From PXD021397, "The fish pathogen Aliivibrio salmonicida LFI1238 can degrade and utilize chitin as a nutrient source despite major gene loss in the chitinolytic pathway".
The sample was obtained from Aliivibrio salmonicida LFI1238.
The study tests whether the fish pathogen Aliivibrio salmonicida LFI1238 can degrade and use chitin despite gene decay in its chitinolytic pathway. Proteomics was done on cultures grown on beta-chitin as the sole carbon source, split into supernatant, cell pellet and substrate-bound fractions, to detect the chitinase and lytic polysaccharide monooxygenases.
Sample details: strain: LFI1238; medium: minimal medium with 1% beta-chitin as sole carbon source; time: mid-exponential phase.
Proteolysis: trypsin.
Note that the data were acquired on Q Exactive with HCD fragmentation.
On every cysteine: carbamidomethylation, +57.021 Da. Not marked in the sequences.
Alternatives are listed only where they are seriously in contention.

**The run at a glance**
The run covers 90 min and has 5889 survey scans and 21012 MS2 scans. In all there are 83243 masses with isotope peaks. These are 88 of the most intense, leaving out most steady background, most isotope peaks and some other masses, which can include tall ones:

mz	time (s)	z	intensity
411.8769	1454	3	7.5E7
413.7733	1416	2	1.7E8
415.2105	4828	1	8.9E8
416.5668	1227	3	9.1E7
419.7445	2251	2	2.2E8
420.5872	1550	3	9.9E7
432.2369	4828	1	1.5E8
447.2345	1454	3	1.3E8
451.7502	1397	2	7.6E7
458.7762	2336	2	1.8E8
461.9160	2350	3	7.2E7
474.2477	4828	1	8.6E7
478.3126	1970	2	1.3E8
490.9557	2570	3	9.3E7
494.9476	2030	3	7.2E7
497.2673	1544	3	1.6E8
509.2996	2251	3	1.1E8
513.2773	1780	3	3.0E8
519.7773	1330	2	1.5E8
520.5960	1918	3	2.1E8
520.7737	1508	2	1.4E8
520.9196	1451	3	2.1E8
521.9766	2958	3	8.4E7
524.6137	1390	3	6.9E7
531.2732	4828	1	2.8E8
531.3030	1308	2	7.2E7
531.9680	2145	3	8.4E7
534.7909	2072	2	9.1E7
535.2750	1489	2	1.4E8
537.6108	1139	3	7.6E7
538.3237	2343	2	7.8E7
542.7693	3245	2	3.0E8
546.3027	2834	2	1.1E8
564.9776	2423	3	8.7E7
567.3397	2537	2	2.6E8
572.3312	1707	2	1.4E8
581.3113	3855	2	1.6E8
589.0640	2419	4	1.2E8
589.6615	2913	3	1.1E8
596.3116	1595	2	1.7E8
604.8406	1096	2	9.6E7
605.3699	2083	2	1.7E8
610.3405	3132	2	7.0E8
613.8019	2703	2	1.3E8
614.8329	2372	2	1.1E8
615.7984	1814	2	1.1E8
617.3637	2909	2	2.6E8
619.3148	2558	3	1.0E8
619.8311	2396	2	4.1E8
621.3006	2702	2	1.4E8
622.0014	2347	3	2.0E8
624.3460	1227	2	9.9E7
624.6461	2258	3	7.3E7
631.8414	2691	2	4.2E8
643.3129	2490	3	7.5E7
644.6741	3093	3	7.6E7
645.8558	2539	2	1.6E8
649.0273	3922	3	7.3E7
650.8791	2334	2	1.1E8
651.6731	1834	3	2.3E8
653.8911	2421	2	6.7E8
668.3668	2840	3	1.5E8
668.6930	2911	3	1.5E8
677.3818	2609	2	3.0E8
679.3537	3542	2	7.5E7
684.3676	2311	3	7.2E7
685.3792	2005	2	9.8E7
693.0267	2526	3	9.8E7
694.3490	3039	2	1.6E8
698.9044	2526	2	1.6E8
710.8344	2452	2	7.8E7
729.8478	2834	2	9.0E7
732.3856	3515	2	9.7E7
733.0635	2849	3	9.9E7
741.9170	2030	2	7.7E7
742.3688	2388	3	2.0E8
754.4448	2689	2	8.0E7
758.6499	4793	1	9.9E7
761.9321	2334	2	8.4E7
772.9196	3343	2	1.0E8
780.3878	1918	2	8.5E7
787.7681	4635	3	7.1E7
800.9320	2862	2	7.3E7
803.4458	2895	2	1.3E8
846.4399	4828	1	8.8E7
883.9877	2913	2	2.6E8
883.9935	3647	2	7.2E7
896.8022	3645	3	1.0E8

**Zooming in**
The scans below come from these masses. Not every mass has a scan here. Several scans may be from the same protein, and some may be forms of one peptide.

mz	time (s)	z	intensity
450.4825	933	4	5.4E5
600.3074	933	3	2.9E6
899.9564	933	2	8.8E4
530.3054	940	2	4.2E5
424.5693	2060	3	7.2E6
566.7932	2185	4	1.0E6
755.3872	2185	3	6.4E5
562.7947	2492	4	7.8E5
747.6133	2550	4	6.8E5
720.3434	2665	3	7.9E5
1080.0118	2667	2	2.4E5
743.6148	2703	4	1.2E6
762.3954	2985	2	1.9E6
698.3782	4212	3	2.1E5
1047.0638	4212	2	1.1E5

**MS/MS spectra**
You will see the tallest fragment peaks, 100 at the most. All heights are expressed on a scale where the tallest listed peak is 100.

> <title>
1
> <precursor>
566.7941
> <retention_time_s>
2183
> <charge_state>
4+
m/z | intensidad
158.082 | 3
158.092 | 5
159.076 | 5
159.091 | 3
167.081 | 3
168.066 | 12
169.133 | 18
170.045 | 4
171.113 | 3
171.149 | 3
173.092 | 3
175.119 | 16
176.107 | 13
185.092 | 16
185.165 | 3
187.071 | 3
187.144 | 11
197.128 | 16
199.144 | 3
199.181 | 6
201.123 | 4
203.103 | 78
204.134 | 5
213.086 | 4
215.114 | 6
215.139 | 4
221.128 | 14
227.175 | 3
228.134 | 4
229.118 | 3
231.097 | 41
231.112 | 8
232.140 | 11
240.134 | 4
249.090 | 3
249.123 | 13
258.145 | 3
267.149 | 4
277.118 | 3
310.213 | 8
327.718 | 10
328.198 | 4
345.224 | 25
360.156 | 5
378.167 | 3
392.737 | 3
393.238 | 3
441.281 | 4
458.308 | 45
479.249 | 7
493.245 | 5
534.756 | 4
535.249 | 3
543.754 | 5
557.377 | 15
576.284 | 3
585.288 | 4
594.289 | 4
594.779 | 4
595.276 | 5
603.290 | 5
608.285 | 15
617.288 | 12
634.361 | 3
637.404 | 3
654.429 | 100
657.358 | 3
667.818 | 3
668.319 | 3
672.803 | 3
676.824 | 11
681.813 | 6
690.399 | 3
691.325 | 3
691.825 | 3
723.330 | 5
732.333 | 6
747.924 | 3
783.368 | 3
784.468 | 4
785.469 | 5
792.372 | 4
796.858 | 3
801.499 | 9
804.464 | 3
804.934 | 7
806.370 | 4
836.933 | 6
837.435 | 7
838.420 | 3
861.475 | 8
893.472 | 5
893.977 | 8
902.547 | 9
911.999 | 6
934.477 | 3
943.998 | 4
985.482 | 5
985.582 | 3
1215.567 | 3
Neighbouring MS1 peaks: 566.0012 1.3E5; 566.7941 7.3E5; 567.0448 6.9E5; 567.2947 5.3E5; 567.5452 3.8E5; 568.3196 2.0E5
Best hit: TEFTLNDRTHM[Oxidation]TFPVLLGR
Certainty: very strong
What each peak is: 175.119 [y1] | 232.140 [y2] | 345.224 [y3] | 458.308 [y4] | 557.377 [y5] | 654.429 [y6] | 327.718 [y6 2+] | 801.499 [y7] | 902.547 [y8] | 836.933 [y14 2+] | 893.472 [y15 2+] | 943.998 [y16 2+] | 231.097 [b2] | 378.167 [b3] | 1215.567 [b10] | 681.813 [b11 2+] | 732.333 [b12 2+] | 158.092 [y1-NH3] | 215.114 [y2-NH3] | 328.198 [y3-NH3] | 441.281 [y4-NH3] | 637.404 [y6-NH3] | 784.468 [y7-NH3] | 392.737 [y7-NH3 2+] | 985.582 [y9-CH4SO] | 804.934 [y14-CH4SO 2+] | 861.475 [y15-CH4SO 2+] | 911.999 [y16-CH4SO 2+] | 213.086 [b2-H2O] | 360.156 [b3-H2O] | 672.803 [b11-H2O 2+] | 723.330 [b12-H2O 2+] | 796.858 [b13-H2O 2+] | 203.103 [a2] | 169.133 [internal PV-CO] | 171.113 [internal LG] | 187.144 [internal TL-CO] | 197.128 [internal PV] | 199.181 [internal LL-CO] | 215.139 [internal TL] | 221.128 [internal FT-CO] | 227.175 [internal LL] | 228.134 [internal LN] | 231.112 [internal FT-H2O] | 249.090 [internal M[Oxidation]T] | 249.123 [internal FT] | 277.118 [internal EF] | 310.213 [internal PVL] | 837.435 [y14 2+ isotope] | 893.977 [y15 2+ isotope]

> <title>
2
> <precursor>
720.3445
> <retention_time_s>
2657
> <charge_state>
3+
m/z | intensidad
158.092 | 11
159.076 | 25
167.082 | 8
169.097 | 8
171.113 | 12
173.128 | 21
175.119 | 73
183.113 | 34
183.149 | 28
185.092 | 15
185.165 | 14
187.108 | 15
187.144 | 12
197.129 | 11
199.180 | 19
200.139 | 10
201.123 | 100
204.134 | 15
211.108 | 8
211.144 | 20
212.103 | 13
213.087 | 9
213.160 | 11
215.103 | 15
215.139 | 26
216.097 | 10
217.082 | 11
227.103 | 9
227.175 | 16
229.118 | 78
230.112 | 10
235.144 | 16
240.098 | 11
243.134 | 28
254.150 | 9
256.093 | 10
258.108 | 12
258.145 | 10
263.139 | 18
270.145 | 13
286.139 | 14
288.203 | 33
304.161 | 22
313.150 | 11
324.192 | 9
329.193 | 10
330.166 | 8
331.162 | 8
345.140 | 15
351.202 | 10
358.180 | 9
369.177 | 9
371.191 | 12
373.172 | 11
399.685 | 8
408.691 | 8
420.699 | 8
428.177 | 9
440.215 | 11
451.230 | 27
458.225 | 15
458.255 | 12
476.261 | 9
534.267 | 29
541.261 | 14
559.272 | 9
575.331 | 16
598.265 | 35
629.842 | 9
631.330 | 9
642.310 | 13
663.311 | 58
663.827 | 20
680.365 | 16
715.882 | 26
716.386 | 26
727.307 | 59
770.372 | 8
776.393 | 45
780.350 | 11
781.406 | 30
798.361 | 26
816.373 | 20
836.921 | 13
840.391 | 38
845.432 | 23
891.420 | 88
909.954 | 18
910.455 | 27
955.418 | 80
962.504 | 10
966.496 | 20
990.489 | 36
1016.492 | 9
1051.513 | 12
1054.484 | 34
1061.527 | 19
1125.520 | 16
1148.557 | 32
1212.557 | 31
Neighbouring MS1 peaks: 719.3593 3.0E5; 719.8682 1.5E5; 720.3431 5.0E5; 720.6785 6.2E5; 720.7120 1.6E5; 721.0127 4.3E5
Best hit: IDTGATTSSISAVDIEM[Oxidation]FER
Certainty: very strong
What each peak is: 175.119 [y1] | 304.161 [y2] | 451.230 [y3] | 598.265 [y4] | 727.307 [y5] | 840.391 [y6] | 420.699 [y6 2+] | 955.418 [y7] | 1054.484 [y8] | 1125.520 [y9] | 1212.557 [y10] | 229.118 [b2] | 330.166 [b3] | 458.225 [b5] | 559.272 [b6] | 158.092 [y1-NH3] | 534.267 [y4-CH4SO] | 663.311 [y5-CH4SO] | 776.393 [y6-CH4SO] | 891.420 [y7-CH4SO] | 990.489 [y8-CH4SO] | 1061.527 [y9-CH4SO] | 1148.557 [y10-CH4SO] | 211.108 [b2-H2O] | 369.177 [b4-H2O] | 440.215 [b5-H2O] | 541.261 [b6-H2O] | 642.310 [b7-H2O] | 816.373 [b9-H2O] | 1016.492 [b11-H2O] | 201.123 [a2] | 212.103 [internal TGA-H2O] | 230.112 [internal TGA] | 258.145 [internal SAV] | 286.139 [internal AVD] | 331.162 [internal TGAT] | 345.140 [internal DTGA] | 373.172 [internal SAVD]

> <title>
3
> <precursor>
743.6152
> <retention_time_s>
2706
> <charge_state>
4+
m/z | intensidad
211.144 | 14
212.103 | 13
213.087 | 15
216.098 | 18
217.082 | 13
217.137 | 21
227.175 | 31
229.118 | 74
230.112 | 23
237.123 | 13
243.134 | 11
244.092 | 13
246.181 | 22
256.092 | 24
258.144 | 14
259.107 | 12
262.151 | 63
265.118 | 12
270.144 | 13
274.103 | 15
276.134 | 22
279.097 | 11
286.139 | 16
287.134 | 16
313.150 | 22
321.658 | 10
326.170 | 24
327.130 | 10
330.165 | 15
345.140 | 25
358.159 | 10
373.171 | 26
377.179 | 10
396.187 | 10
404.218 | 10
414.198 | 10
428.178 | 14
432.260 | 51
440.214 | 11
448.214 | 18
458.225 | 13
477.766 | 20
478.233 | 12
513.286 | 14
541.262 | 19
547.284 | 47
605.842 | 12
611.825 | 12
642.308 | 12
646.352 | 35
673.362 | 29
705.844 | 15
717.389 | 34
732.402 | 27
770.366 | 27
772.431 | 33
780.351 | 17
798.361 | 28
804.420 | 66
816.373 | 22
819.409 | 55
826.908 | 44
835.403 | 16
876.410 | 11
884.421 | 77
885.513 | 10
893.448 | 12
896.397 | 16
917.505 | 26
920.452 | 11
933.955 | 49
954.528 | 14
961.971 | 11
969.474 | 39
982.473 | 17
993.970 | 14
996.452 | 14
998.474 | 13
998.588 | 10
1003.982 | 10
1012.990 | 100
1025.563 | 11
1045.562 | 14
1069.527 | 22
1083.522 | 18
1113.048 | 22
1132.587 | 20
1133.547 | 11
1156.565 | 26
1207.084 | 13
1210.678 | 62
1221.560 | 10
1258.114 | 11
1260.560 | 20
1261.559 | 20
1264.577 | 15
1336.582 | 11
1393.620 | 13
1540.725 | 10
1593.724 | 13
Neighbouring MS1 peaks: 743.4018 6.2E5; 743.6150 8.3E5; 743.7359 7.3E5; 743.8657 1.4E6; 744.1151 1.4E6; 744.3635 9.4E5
Relative to scan 2, the neutral mass is about 812.42 Da heavier. Recurring here: scan 2's b2, b3 and b5. Moved by the same mass, divided by the ion's charge: scan 2's y6 2+ to 826.908 (y13 2+ here).
Best hit: IDTGATTSSISAVDIEMFERDGKDWVK
Certainty: very strong
What each peak is: 246.181 [y2] | 432.260 [y3] | 547.284 [y4] | 732.402 [y6] | 705.844 [y11 2+] | 770.366 [y12 2+] | 826.908 [y13 2+] | 884.421 [y14 2+] | 933.955 [y15 2+] | 969.474 [y16 2+] | 1012.990 [y17 2+] | 1069.527 [y18 2+] | 1113.048 [y19 2+] | 1156.565 [y20 2+] | 1207.084 [y21 2+] | 229.118 [b2] | 330.165 [b3] | 458.225 [b5] | 1003.982 [y17-H2O 2+] | 440.214 [b5-H2O] | 541.262 [b6-H2O] | 642.308 [b7-H2O] | 816.373 [b9-H2O] | 212.103 [internal TGA-H2O] | 230.112 [internal TGA] | 256.092 [internal DTG-H2O] | 258.144 [internal SAV] | 274.103 [internal DTG] | 286.139 [internal AVD] | 345.140 [internal DTGA] | 358.159 [internal DIE] | 373.171 [internal SAVD]

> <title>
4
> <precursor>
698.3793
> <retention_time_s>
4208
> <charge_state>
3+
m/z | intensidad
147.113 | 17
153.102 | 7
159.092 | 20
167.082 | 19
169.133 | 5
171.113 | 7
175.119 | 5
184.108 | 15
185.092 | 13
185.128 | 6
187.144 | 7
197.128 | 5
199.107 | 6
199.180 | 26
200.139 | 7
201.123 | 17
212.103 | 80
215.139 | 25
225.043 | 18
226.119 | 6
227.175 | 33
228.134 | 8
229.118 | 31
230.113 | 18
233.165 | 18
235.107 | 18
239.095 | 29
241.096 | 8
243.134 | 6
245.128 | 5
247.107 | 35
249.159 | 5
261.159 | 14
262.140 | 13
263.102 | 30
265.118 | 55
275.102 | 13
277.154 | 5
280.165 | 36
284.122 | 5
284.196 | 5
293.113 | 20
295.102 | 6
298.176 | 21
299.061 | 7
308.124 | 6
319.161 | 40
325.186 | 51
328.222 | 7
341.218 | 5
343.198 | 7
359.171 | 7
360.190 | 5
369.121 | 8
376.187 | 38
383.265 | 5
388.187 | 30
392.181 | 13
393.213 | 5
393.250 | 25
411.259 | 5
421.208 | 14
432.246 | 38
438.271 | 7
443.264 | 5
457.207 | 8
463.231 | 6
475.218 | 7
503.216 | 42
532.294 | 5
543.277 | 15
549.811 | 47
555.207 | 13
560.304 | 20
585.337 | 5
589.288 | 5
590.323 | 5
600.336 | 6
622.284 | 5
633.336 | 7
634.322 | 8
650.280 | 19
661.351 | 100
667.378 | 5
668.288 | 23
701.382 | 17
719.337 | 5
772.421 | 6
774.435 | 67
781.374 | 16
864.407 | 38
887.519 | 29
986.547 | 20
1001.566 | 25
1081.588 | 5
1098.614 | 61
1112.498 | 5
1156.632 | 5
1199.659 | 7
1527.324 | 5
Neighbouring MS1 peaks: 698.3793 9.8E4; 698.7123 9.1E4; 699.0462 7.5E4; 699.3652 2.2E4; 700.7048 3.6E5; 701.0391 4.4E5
Best hit: EYLDFILTPNLLTQLGDK
Certainty: very strong
What each peak is: 147.113 [y1] | 262.140 [y2] | 319.161 [y3] | 432.246 [y4] | 560.304 [y5] | 661.351 [y6] | 774.435 [y7] | 887.519 [y8] | 1001.566 [y9] | 1098.614 [y10] | 549.811 [y10 2+] | 1199.659 [y11] | 600.336 [y11 2+] | 293.113 [b2] | 668.288 [b5] | 781.374 [b6] | 543.277 [y5-NH3] | 1081.588 [y10-NH3] | 275.102 [b2-H2O] | 388.187 [b3-H2O] | 503.216 [b4-H2O] | 650.280 [b5-H2O] | 265.118 [a2] | 171.113 [internal LG] | 184.108 [internal PN-CO] | 187.144 [internal LT-CO] | 197.128 [internal LT-H2O] | 199.107 [internal TP] | 199.180 [internal IL-CO] | 200.139 [internal NL-CO] | 201.123 [internal LD-CO] | 212.103 [internal PN] | 215.139 [internal LT] | 227.175 [internal IL] | 228.134 [internal NL] | 229.118 [internal LD] | 230.113 [internal TQ] | 233.165 [internal FI-CO] | 235.107 [internal DF-CO] | 249.159 [internal YL-CO] | 261.159 [internal FI] | 263.102 [internal DF] | 277.154 [internal YL] | 325.186 [internal PNL] | 328.222 [internal ILT] | 341.218 [internal NLL] | 343.198 [internal LTQ] | 376.187 [internal LDF] | 392.181 [internal YLD] | 438.271 [internal PNLL] | 667.378 [internal PNLLTQ]

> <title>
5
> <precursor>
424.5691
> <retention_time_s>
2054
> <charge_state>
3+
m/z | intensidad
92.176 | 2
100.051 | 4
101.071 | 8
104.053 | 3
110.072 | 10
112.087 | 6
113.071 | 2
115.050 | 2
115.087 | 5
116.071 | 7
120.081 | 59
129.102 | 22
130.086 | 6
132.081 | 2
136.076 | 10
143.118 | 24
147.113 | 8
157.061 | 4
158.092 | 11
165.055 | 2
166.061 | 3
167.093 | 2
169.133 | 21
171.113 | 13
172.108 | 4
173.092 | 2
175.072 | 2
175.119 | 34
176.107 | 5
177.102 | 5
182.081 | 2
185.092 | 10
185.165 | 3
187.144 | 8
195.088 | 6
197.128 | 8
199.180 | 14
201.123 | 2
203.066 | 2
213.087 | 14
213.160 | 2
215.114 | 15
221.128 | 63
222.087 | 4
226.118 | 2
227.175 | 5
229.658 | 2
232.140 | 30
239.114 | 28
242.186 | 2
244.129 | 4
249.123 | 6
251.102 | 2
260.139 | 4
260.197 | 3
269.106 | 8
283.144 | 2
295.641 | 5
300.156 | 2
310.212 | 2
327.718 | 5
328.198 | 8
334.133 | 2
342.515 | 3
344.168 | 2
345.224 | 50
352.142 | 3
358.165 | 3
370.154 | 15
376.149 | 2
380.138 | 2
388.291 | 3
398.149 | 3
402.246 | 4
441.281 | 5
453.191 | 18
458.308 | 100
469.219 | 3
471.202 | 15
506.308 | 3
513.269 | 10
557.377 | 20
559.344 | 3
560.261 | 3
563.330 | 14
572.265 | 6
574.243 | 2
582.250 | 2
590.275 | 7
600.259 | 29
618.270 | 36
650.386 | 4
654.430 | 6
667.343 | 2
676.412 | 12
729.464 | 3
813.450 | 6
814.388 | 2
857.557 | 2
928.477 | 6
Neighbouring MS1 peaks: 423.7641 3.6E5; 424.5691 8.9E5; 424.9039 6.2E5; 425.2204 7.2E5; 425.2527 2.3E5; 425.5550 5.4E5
Compared with scan 1, the neutral mass is about 992.46 Da lighter. The peaks in common include scan 1's y1, y2, y3, y4, y5, y6 and y6 2+.
Best hit: THMTFPVLLGR
Certainty: very strong
What each peak is: 175.119 [y1] | 232.140 [y2] | 345.224 [y3] | 458.308 [y4] | 229.658 [y4 2+] | 557.377 [y5] | 654.430 [y6] | 327.718 [y6 2+] | 239.114 [b2] | 370.154 [b3] | 471.202 [b4] | 618.270 [b5] | 358.165 [b6 2+] | 814.388 [b7] | 158.092 [y1-NH3] | 215.114 [y2-NH3] | 328.198 [y3-NH3] | 441.281 [y4-NH3] | 352.142 [b3-H2O] | 453.191 [b4-H2O] | 600.259 [b5-H2O] | 590.275 [a5] | 143.118 [internal LG-CO] | 169.133 [internal PV-CO] | 171.113 [internal LG] | 185.165 [internal VL-CO] | 197.128 [internal PV] | 199.180 [internal LL-CO] | 213.160 [internal VL] | 227.175 [internal LL] | 269.106 [internal HM] | 310.212 [internal PVL] | 104.053 [immonium M] | 110.072 [immonium H] | 112.087 [immonium R-NH3] | 120.081 [immonium F]
Further peaks fit a co-eluting peptide: TFPDYFDKLK (3+), giving 147.113 [y1] | 249.123 [b2] | 260.197 [y2] | 388.291 [y3] | 650.386 [y5] | 813.450 [y6] | 928.477 [y7]

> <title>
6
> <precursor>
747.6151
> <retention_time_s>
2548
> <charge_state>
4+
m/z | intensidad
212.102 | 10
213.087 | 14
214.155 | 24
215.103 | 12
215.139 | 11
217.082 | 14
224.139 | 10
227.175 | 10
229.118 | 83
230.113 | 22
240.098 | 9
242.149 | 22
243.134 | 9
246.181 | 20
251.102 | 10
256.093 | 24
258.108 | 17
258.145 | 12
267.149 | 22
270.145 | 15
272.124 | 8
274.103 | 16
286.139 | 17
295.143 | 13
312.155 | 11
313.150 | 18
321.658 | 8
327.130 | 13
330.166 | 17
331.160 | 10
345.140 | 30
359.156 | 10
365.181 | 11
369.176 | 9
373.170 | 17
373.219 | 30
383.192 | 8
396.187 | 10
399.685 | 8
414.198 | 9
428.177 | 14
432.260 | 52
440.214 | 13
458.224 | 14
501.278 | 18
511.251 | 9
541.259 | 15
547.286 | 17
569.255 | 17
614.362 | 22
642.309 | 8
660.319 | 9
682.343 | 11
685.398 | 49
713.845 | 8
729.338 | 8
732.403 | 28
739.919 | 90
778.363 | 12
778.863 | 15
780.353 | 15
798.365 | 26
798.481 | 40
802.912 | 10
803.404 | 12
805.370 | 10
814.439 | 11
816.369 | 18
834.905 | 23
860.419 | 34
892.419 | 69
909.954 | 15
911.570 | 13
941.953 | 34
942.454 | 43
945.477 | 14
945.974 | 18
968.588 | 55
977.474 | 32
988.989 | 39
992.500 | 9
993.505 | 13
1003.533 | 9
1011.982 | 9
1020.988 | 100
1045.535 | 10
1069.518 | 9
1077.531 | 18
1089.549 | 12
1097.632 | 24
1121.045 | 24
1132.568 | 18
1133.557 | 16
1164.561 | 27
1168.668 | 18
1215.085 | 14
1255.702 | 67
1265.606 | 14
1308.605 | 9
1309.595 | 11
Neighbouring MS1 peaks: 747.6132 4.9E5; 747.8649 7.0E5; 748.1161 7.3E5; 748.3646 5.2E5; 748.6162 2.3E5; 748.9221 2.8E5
Against scan 3, this peptide measures about 16.00 Da heavier. The peaks in common include scan 3's b2, b3, b5, y2, y3, y4 and y6. Shifted by that mass, divided by the ion's charge: that scan's y11 2+ to 713.845, y12 2+ to 778.363, y13 2+ to 834.905, y14 2+ to 892.419, y15 2+ to 941.953.
Best hit: IDTGATTSSISAVDIEM[Oxidation]FERDGKDWVK
Certainty: very strong
What each peak is: 246.181 [y2] | 432.260 [y3] | 547.286 [y4] | 732.403 [y6] | 1003.533 [y8] | 1132.568 [y9] | 713.845 [y11 2+] | 778.363 [y12 2+] | 834.905 [y13 2+] | 892.419 [y14 2+] | 941.953 [y15 2+] | 977.474 [y16 2+] | 1020.988 [y17 2+] | 1077.531 [y18 2+] | 1121.045 [y19 2+] | 1164.561 [y20 2+] | 1215.085 [y21 2+] | 1265.606 [y22 2+] | 229.118 [b2] | 330.166 [b3] | 458.224 [b5] | 660.319 [b7] | 860.419 [y14-CH4SO 2+] | 909.954 [y15-CH4SO 2+] | 945.477 [y16-CH4SO 2+] | 988.989 [y17-CH4SO 2+] | 1011.982 [y17-H2O 2+] | 1045.535 [y18-CH4SO 2+] | 312.155 [b3-H2O] | 369.176 [b4-H2O] | 440.214 [b5-H2O] | 541.259 [b6-H2O] | 642.309 [b7-H2O] | 729.338 [b8-H2O] | 816.369 [b9-H2O] | 212.102 [internal TGA-H2O] | 230.113 [internal TGA] | 256.093 [internal DTG-H2O] | 258.145 [internal SAV] | 274.103 [internal DTG] | 286.139 [internal AVD] | 331.160 [internal TGAT] | 345.140 [internal DTGA] | 373.170 [internal SAVD] | 778.863 [y12 2+ isotope] | 942.454 [y15 2+ isotope] | 945.974 [y16-CH4SO 2+ isotope]

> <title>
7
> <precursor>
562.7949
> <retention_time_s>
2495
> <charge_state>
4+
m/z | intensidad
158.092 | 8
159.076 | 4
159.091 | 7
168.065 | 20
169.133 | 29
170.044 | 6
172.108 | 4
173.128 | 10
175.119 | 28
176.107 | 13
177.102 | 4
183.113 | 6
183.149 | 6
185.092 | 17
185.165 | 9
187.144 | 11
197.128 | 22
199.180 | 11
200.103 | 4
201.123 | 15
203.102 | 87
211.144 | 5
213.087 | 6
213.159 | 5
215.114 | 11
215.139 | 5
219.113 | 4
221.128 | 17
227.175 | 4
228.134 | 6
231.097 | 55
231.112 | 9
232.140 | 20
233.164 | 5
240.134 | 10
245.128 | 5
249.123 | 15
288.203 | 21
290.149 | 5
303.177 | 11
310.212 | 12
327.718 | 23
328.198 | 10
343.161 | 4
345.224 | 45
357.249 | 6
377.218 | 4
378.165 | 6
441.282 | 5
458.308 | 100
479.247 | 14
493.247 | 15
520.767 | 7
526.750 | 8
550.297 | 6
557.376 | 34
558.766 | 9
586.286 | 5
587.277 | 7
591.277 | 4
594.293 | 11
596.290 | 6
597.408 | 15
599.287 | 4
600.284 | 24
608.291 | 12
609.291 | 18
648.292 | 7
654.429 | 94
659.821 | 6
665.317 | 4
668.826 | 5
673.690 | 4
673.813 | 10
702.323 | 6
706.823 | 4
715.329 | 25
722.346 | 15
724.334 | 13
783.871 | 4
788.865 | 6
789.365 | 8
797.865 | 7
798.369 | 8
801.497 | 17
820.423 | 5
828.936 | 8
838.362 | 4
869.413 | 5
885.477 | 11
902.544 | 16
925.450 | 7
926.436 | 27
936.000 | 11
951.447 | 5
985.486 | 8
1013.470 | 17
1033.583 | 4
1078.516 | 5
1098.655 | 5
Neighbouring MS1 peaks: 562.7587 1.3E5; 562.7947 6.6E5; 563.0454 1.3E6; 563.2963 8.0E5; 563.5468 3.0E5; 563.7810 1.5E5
Against scan 1, this peptide measures about 16.00 Da lighter. Shared peaks include scan 1's y2, y3, y4, y5, y6, y6 2+, y7 and y8. Shifted by that mass, divided by the ion's charge: scan 1's b11 2+ to 673.813, b12 2+ to 724.334, y14 2+ to 828.936, y15 2+ to 885.477, y16 2+ to 936.000.
Best hit: TEFTLNDRTHMTFPVLLGR
Certainty: very strong
What each peak is: 175.119 [y1] | 232.140 [y2] | 345.224 [y3] | 458.308 [y4] | 557.376 [y5] | 654.429 [y6] | 327.718 [y6 2+] | 801.497 [y7] | 902.544 [y8] | 1033.583 [y9] | 828.936 [y14 2+] | 885.477 [y15 2+] | 936.000 [y16 2+] | 231.097 [b2] | 378.165 [b3] | 1078.516 [b9] | 608.291 [b10 2+] | 673.813 [b11 2+] | 724.334 [b12 2+] | 797.865 [b13 2+] | 158.092 [y1-NH3] | 215.114 [y2-NH3] | 328.198 [y3-NH3] | 441.282 [y4-NH3] | 820.423 [y14-NH3 2+] | 213.087 [b2-H2O] | 599.287 [b10-H2O 2+] | 715.329 [b12-H2O 2+] | 788.865 [b13-H2O 2+] | 203.102 [a2] | 169.133 [internal PV-CO] | 185.165 [internal VL-CO] | 187.144 [internal TL-CO] | 197.128 [internal PV] | 199.180 [internal LL-CO] | 213.159 [internal VL] | 215.139 [internal TL] | 221.128 [internal FT-CO] | 227.175 [internal LL] | 228.134 [internal LN] | 231.112 [internal FT-H2O] | 245.128 [internal FP] | 249.123 [internal FT] | 310.212 [internal PVL] | 343.161 [internal LND] | 789.365 [b13-H2O 2+ isotope] | 798.369 [b13 2+ isotope]

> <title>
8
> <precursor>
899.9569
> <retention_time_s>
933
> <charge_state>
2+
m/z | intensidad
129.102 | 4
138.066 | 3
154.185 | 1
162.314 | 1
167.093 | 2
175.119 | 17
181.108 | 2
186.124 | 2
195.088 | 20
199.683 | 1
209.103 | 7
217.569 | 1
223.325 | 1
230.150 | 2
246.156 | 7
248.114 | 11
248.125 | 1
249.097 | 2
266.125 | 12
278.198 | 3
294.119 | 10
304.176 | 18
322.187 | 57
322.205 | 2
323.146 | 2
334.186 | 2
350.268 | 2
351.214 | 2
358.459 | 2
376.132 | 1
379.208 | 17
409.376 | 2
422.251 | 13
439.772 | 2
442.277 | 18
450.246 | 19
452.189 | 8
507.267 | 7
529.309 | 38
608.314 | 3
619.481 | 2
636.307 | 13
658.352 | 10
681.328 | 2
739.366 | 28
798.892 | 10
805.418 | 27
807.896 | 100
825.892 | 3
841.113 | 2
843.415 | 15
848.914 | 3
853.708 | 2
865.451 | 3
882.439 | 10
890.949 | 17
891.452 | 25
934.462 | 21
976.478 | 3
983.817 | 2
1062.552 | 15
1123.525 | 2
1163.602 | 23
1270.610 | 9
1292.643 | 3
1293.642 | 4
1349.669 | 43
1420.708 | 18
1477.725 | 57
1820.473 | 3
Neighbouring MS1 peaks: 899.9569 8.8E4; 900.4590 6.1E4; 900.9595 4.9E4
Best hit: LAHGAGETKEFESPVAR
Certainty: very strong
What each peak is: 175.119 [y1] | 246.156 [y2] | 442.277 [y4] | 529.309 [y5] | 658.352 [y6] | 805.418 [y7] | 934.462 [y8] | 1062.552 [y9] | 1163.602 [y10] | 1292.643 [y11] | 1349.669 [y12] | 1420.708 [y13] | 1477.725 [y14] | 739.366 [y14 2+] | 807.896 [y15 2+] | 843.415 [y16 2+] | 322.187 [b3] | 379.208 [b4] | 450.246 [b5] | 507.267 [b6] | 636.307 [b7] | 865.451 [b9] | 1270.610 [b12] | 798.892 [y15-H2O 2+] | 304.176 [b3-H2O] | 976.478 [b10-H2O] | 351.214 [a4] | 422.251 [a5] | 608.314 [a7] | 890.949 [precursor-H2O 2+] | 167.093 [internal HG-CO] | 181.108 [internal AH-CO] | 195.088 [internal HG] | 209.103 [internal AH] | 230.150 [internal TK] | 266.125 [internal AHG] | 323.146 [internal HGAG] | 891.452 [precursor-H2O 2+ isotope] | 1293.642 [y11 isotope]

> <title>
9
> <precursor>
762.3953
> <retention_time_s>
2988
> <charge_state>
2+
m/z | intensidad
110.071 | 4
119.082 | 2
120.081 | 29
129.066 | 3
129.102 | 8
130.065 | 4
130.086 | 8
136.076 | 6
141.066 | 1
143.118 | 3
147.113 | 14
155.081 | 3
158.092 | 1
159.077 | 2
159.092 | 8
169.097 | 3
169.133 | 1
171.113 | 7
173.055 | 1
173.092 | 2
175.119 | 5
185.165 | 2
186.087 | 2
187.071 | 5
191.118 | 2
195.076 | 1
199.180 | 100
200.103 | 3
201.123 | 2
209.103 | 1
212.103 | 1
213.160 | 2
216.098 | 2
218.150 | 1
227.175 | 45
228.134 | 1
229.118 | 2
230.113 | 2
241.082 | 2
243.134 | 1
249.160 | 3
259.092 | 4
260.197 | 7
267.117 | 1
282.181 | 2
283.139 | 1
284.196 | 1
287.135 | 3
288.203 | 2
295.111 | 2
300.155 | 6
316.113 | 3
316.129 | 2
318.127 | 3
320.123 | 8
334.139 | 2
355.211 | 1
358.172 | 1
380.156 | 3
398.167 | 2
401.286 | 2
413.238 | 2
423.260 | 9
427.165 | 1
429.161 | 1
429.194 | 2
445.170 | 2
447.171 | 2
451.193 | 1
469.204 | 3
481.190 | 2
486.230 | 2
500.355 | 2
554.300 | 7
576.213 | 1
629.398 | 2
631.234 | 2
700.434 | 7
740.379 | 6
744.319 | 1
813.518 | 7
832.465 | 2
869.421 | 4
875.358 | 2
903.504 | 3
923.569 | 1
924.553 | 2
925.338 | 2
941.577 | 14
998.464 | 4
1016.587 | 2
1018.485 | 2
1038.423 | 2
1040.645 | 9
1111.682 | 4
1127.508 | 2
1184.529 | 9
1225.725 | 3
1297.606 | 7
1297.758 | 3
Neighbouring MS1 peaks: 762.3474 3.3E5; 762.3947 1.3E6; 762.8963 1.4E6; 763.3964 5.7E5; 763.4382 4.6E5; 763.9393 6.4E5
Best hit: LILGEEEWMYIK
Certainty: very strong
What each peak is: 147.113 [y1] | 260.197 [y2] | 423.260 [y3] | 554.300 [y4] | 740.379 [y5] | 869.421 [y6] | 998.464 [y7] | 1127.508 [y8] | 1184.529 [y9] | 1297.606 [y10] | 227.175 [b2] | 129.102 [y1-H2O] | 130.086 [y1-NH3] | 199.180 [a2] | 143.118 [internal LG-CO] | 159.077 [internal GE-CO] | 171.113 [internal LG] | 187.071 [internal GE] | 241.082 [internal EE-H2O] | 259.092 [internal EE] | 267.117 [internal MY-CO] | 284.196 [internal ILG] | 295.111 [internal MY] | 300.155 [internal LGE] | 316.113 [internal GEE] | 316.129 [internal EW] | 318.127 [internal WM] | 413.238 [internal ILGE] | 429.161 [internal EWM-H2O] | 429.194 [internal LGEE] | 445.170 [internal EEW] | 447.171 [internal EWM] | 481.190 [internal WMY] | 576.213 [internal EEWM] | 136.076 [immonium Y] | 159.092 [immonium W]

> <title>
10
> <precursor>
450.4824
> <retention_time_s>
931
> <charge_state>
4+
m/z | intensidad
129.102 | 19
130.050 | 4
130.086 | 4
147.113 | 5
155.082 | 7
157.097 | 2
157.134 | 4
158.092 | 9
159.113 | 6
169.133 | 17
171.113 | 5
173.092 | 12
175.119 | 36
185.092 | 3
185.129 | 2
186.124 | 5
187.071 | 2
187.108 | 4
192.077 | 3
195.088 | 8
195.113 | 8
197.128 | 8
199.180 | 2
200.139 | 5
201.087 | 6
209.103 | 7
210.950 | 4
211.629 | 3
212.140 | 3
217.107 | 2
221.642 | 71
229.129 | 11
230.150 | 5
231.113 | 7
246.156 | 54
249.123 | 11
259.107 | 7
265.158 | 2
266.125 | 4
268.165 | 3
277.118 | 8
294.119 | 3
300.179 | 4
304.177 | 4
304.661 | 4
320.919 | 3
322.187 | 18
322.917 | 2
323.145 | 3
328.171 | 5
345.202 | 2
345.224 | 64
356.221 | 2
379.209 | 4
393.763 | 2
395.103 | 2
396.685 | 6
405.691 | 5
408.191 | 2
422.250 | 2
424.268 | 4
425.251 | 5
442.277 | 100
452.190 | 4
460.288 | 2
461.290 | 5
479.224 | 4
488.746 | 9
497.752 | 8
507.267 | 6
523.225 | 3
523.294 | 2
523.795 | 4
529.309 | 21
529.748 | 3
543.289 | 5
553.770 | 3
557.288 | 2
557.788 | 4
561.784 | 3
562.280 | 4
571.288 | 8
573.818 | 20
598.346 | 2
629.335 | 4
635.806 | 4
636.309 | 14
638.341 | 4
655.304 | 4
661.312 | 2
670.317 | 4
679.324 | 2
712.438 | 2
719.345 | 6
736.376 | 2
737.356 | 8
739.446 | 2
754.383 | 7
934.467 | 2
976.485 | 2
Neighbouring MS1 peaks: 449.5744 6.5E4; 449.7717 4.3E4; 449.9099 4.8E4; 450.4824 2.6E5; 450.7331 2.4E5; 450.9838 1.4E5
The same neutral mass as scan 8, at another charge and at about the same time. Recurring here: that scan's b4, b6, b7, y1, y2, y4, y5 and y8.
Best hit: LAHGAGETKEFESPVAR
Certainty: very strong
What each peak is: 175.119 [y1] | 246.156 [y2] | 345.224 [y3] | 442.277 [y4] | 221.642 [y4 2+] | 529.309 [y5] | 265.158 [y5 2+] | 934.467 [y8] | 185.129 [b2] | 322.187 [b3] | 379.209 [b4] | 507.267 [b6] | 636.309 [b7] | 737.356 [b8] | 497.752 [b10 2+] | 571.288 [b11 2+] | 635.806 [b12 2+] | 679.324 [b13 2+] | 158.092 [y1-NH3] | 229.129 [y2-NH3] | 424.268 [y4-H2O] | 425.251 [y4-NH3] | 304.177 [b3-H2O] | 719.345 [b8-H2O] | 976.485 [b10-H2O] | 488.746 [b10-H2O 2+] | 562.280 [b11-H2O 2+] | 670.317 [b13-H2O 2+] | 157.134 [a2] | 157.097 [internal SP-CO] | 169.133 [internal PV-CO] | 171.113 [internal VA] | 185.092 [internal SP] | 187.071 [internal GE] | 195.088 [internal HG] | 197.128 [internal PV] | 209.103 [internal AH] | 212.140 [internal TK-H2O] | 230.150 [internal TK] | 249.123 [internal EF-CO] | 259.107 [internal EF-H2O] | 266.125 [internal AHG] | 268.165 [internal PVA] | 277.118 [internal EF] | 323.145 [internal HGAG]

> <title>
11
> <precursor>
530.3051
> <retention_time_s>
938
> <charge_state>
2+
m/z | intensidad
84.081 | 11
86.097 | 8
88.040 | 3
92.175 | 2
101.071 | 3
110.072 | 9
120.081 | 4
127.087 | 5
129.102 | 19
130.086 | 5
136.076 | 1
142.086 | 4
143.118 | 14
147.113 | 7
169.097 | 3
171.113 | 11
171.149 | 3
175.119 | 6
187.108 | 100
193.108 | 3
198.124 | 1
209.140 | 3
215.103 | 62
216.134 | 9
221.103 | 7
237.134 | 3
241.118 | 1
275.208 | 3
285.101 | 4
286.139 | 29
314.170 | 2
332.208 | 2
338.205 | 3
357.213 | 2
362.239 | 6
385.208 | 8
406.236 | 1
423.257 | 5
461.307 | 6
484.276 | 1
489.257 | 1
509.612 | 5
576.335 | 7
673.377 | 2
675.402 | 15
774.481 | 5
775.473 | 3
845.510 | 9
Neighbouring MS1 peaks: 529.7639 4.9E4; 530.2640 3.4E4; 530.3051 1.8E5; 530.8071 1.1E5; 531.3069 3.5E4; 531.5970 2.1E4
Best hit: DVAVVDVSKK
Certainty: very strong
What each peak is: 147.113 [y1] | 275.208 [y2] | 362.239 [y3] | 461.307 [y4] | 576.335 [y5] | 675.402 [y6] | 338.205 [y6 2+] | 845.510 [y8] | 423.257 [y8 2+] | 215.103 [b2] | 286.139 [b3] | 385.208 [b4] | 484.276 [b5] | 129.102 [y1-H2O] | 130.086 [y1-NH3] | 88.040 [a1] | 187.108 [a2] | 357.213 [a4] | 143.118 [internal VA-CO] | 171.113 [internal VA] | 198.124 [internal SK-H2O] | 216.134 [internal SK] | 314.170 [internal VVD] | 84.081 [immonium K-NH3]

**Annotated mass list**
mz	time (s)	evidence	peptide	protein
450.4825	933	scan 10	LAHGAGETKEFESPVAR	Lipoprotein (B6ES57)
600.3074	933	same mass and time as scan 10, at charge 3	LAHGAGETKEFESPVAR	Lipoprotein (B6ES57)
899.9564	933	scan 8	LAHGAGETKEFESPVAR	Lipoprotein (B6ES57)
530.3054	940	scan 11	DVAVVDVSKK	Lipoprotein (B6ES57)
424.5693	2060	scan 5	THMTFPVLLGR	Lipoprotein (B6ES57)
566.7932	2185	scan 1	TEFTLNDRTHM[Oxidation]TFPVLLGR	Lipoprotein (B6ES57)
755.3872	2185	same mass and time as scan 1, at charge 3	TEFTLNDRTHM[Oxidation]TFPVLLGR	Lipoprotein (B6ES57)
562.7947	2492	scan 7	TEFTLNDRTHMTFPVLLGR	Lipoprotein (B6ES57)
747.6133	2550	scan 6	IDTGATTSSISAVDIEM[Oxidation]FERDGKDWVK	Lipoprotein (B6ES57)
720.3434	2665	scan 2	IDTGATTSSISAVDIEM[Oxidation]FER	Lipoprotein (B6ES57)
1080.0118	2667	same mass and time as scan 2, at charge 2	IDTGATTSSISAVDIEM[Oxidation]FER	Lipoprotein (B6ES57)
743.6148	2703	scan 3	IDTGATTSSISAVDIEMFERDGKDWVK	Lipoprotein (B6ES57)
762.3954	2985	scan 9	LILGEEEWMYIK	Lipoprotein (B6ES57)
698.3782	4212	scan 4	EYLDFILTPNLLTQLGDK	neuA
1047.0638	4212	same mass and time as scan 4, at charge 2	EYLDFILTPNLLTQLGDK	neuA

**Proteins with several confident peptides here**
- Scans 1, 2, 3, 5, 6, 7, 8, 9, 10 and 11: 7 peptides of Lipoprotein (VSAL_II0788, B6ES57). These scans cover residues 83-94, 104-130, 133-149, 180-198 and 203-212 of its 222 residues.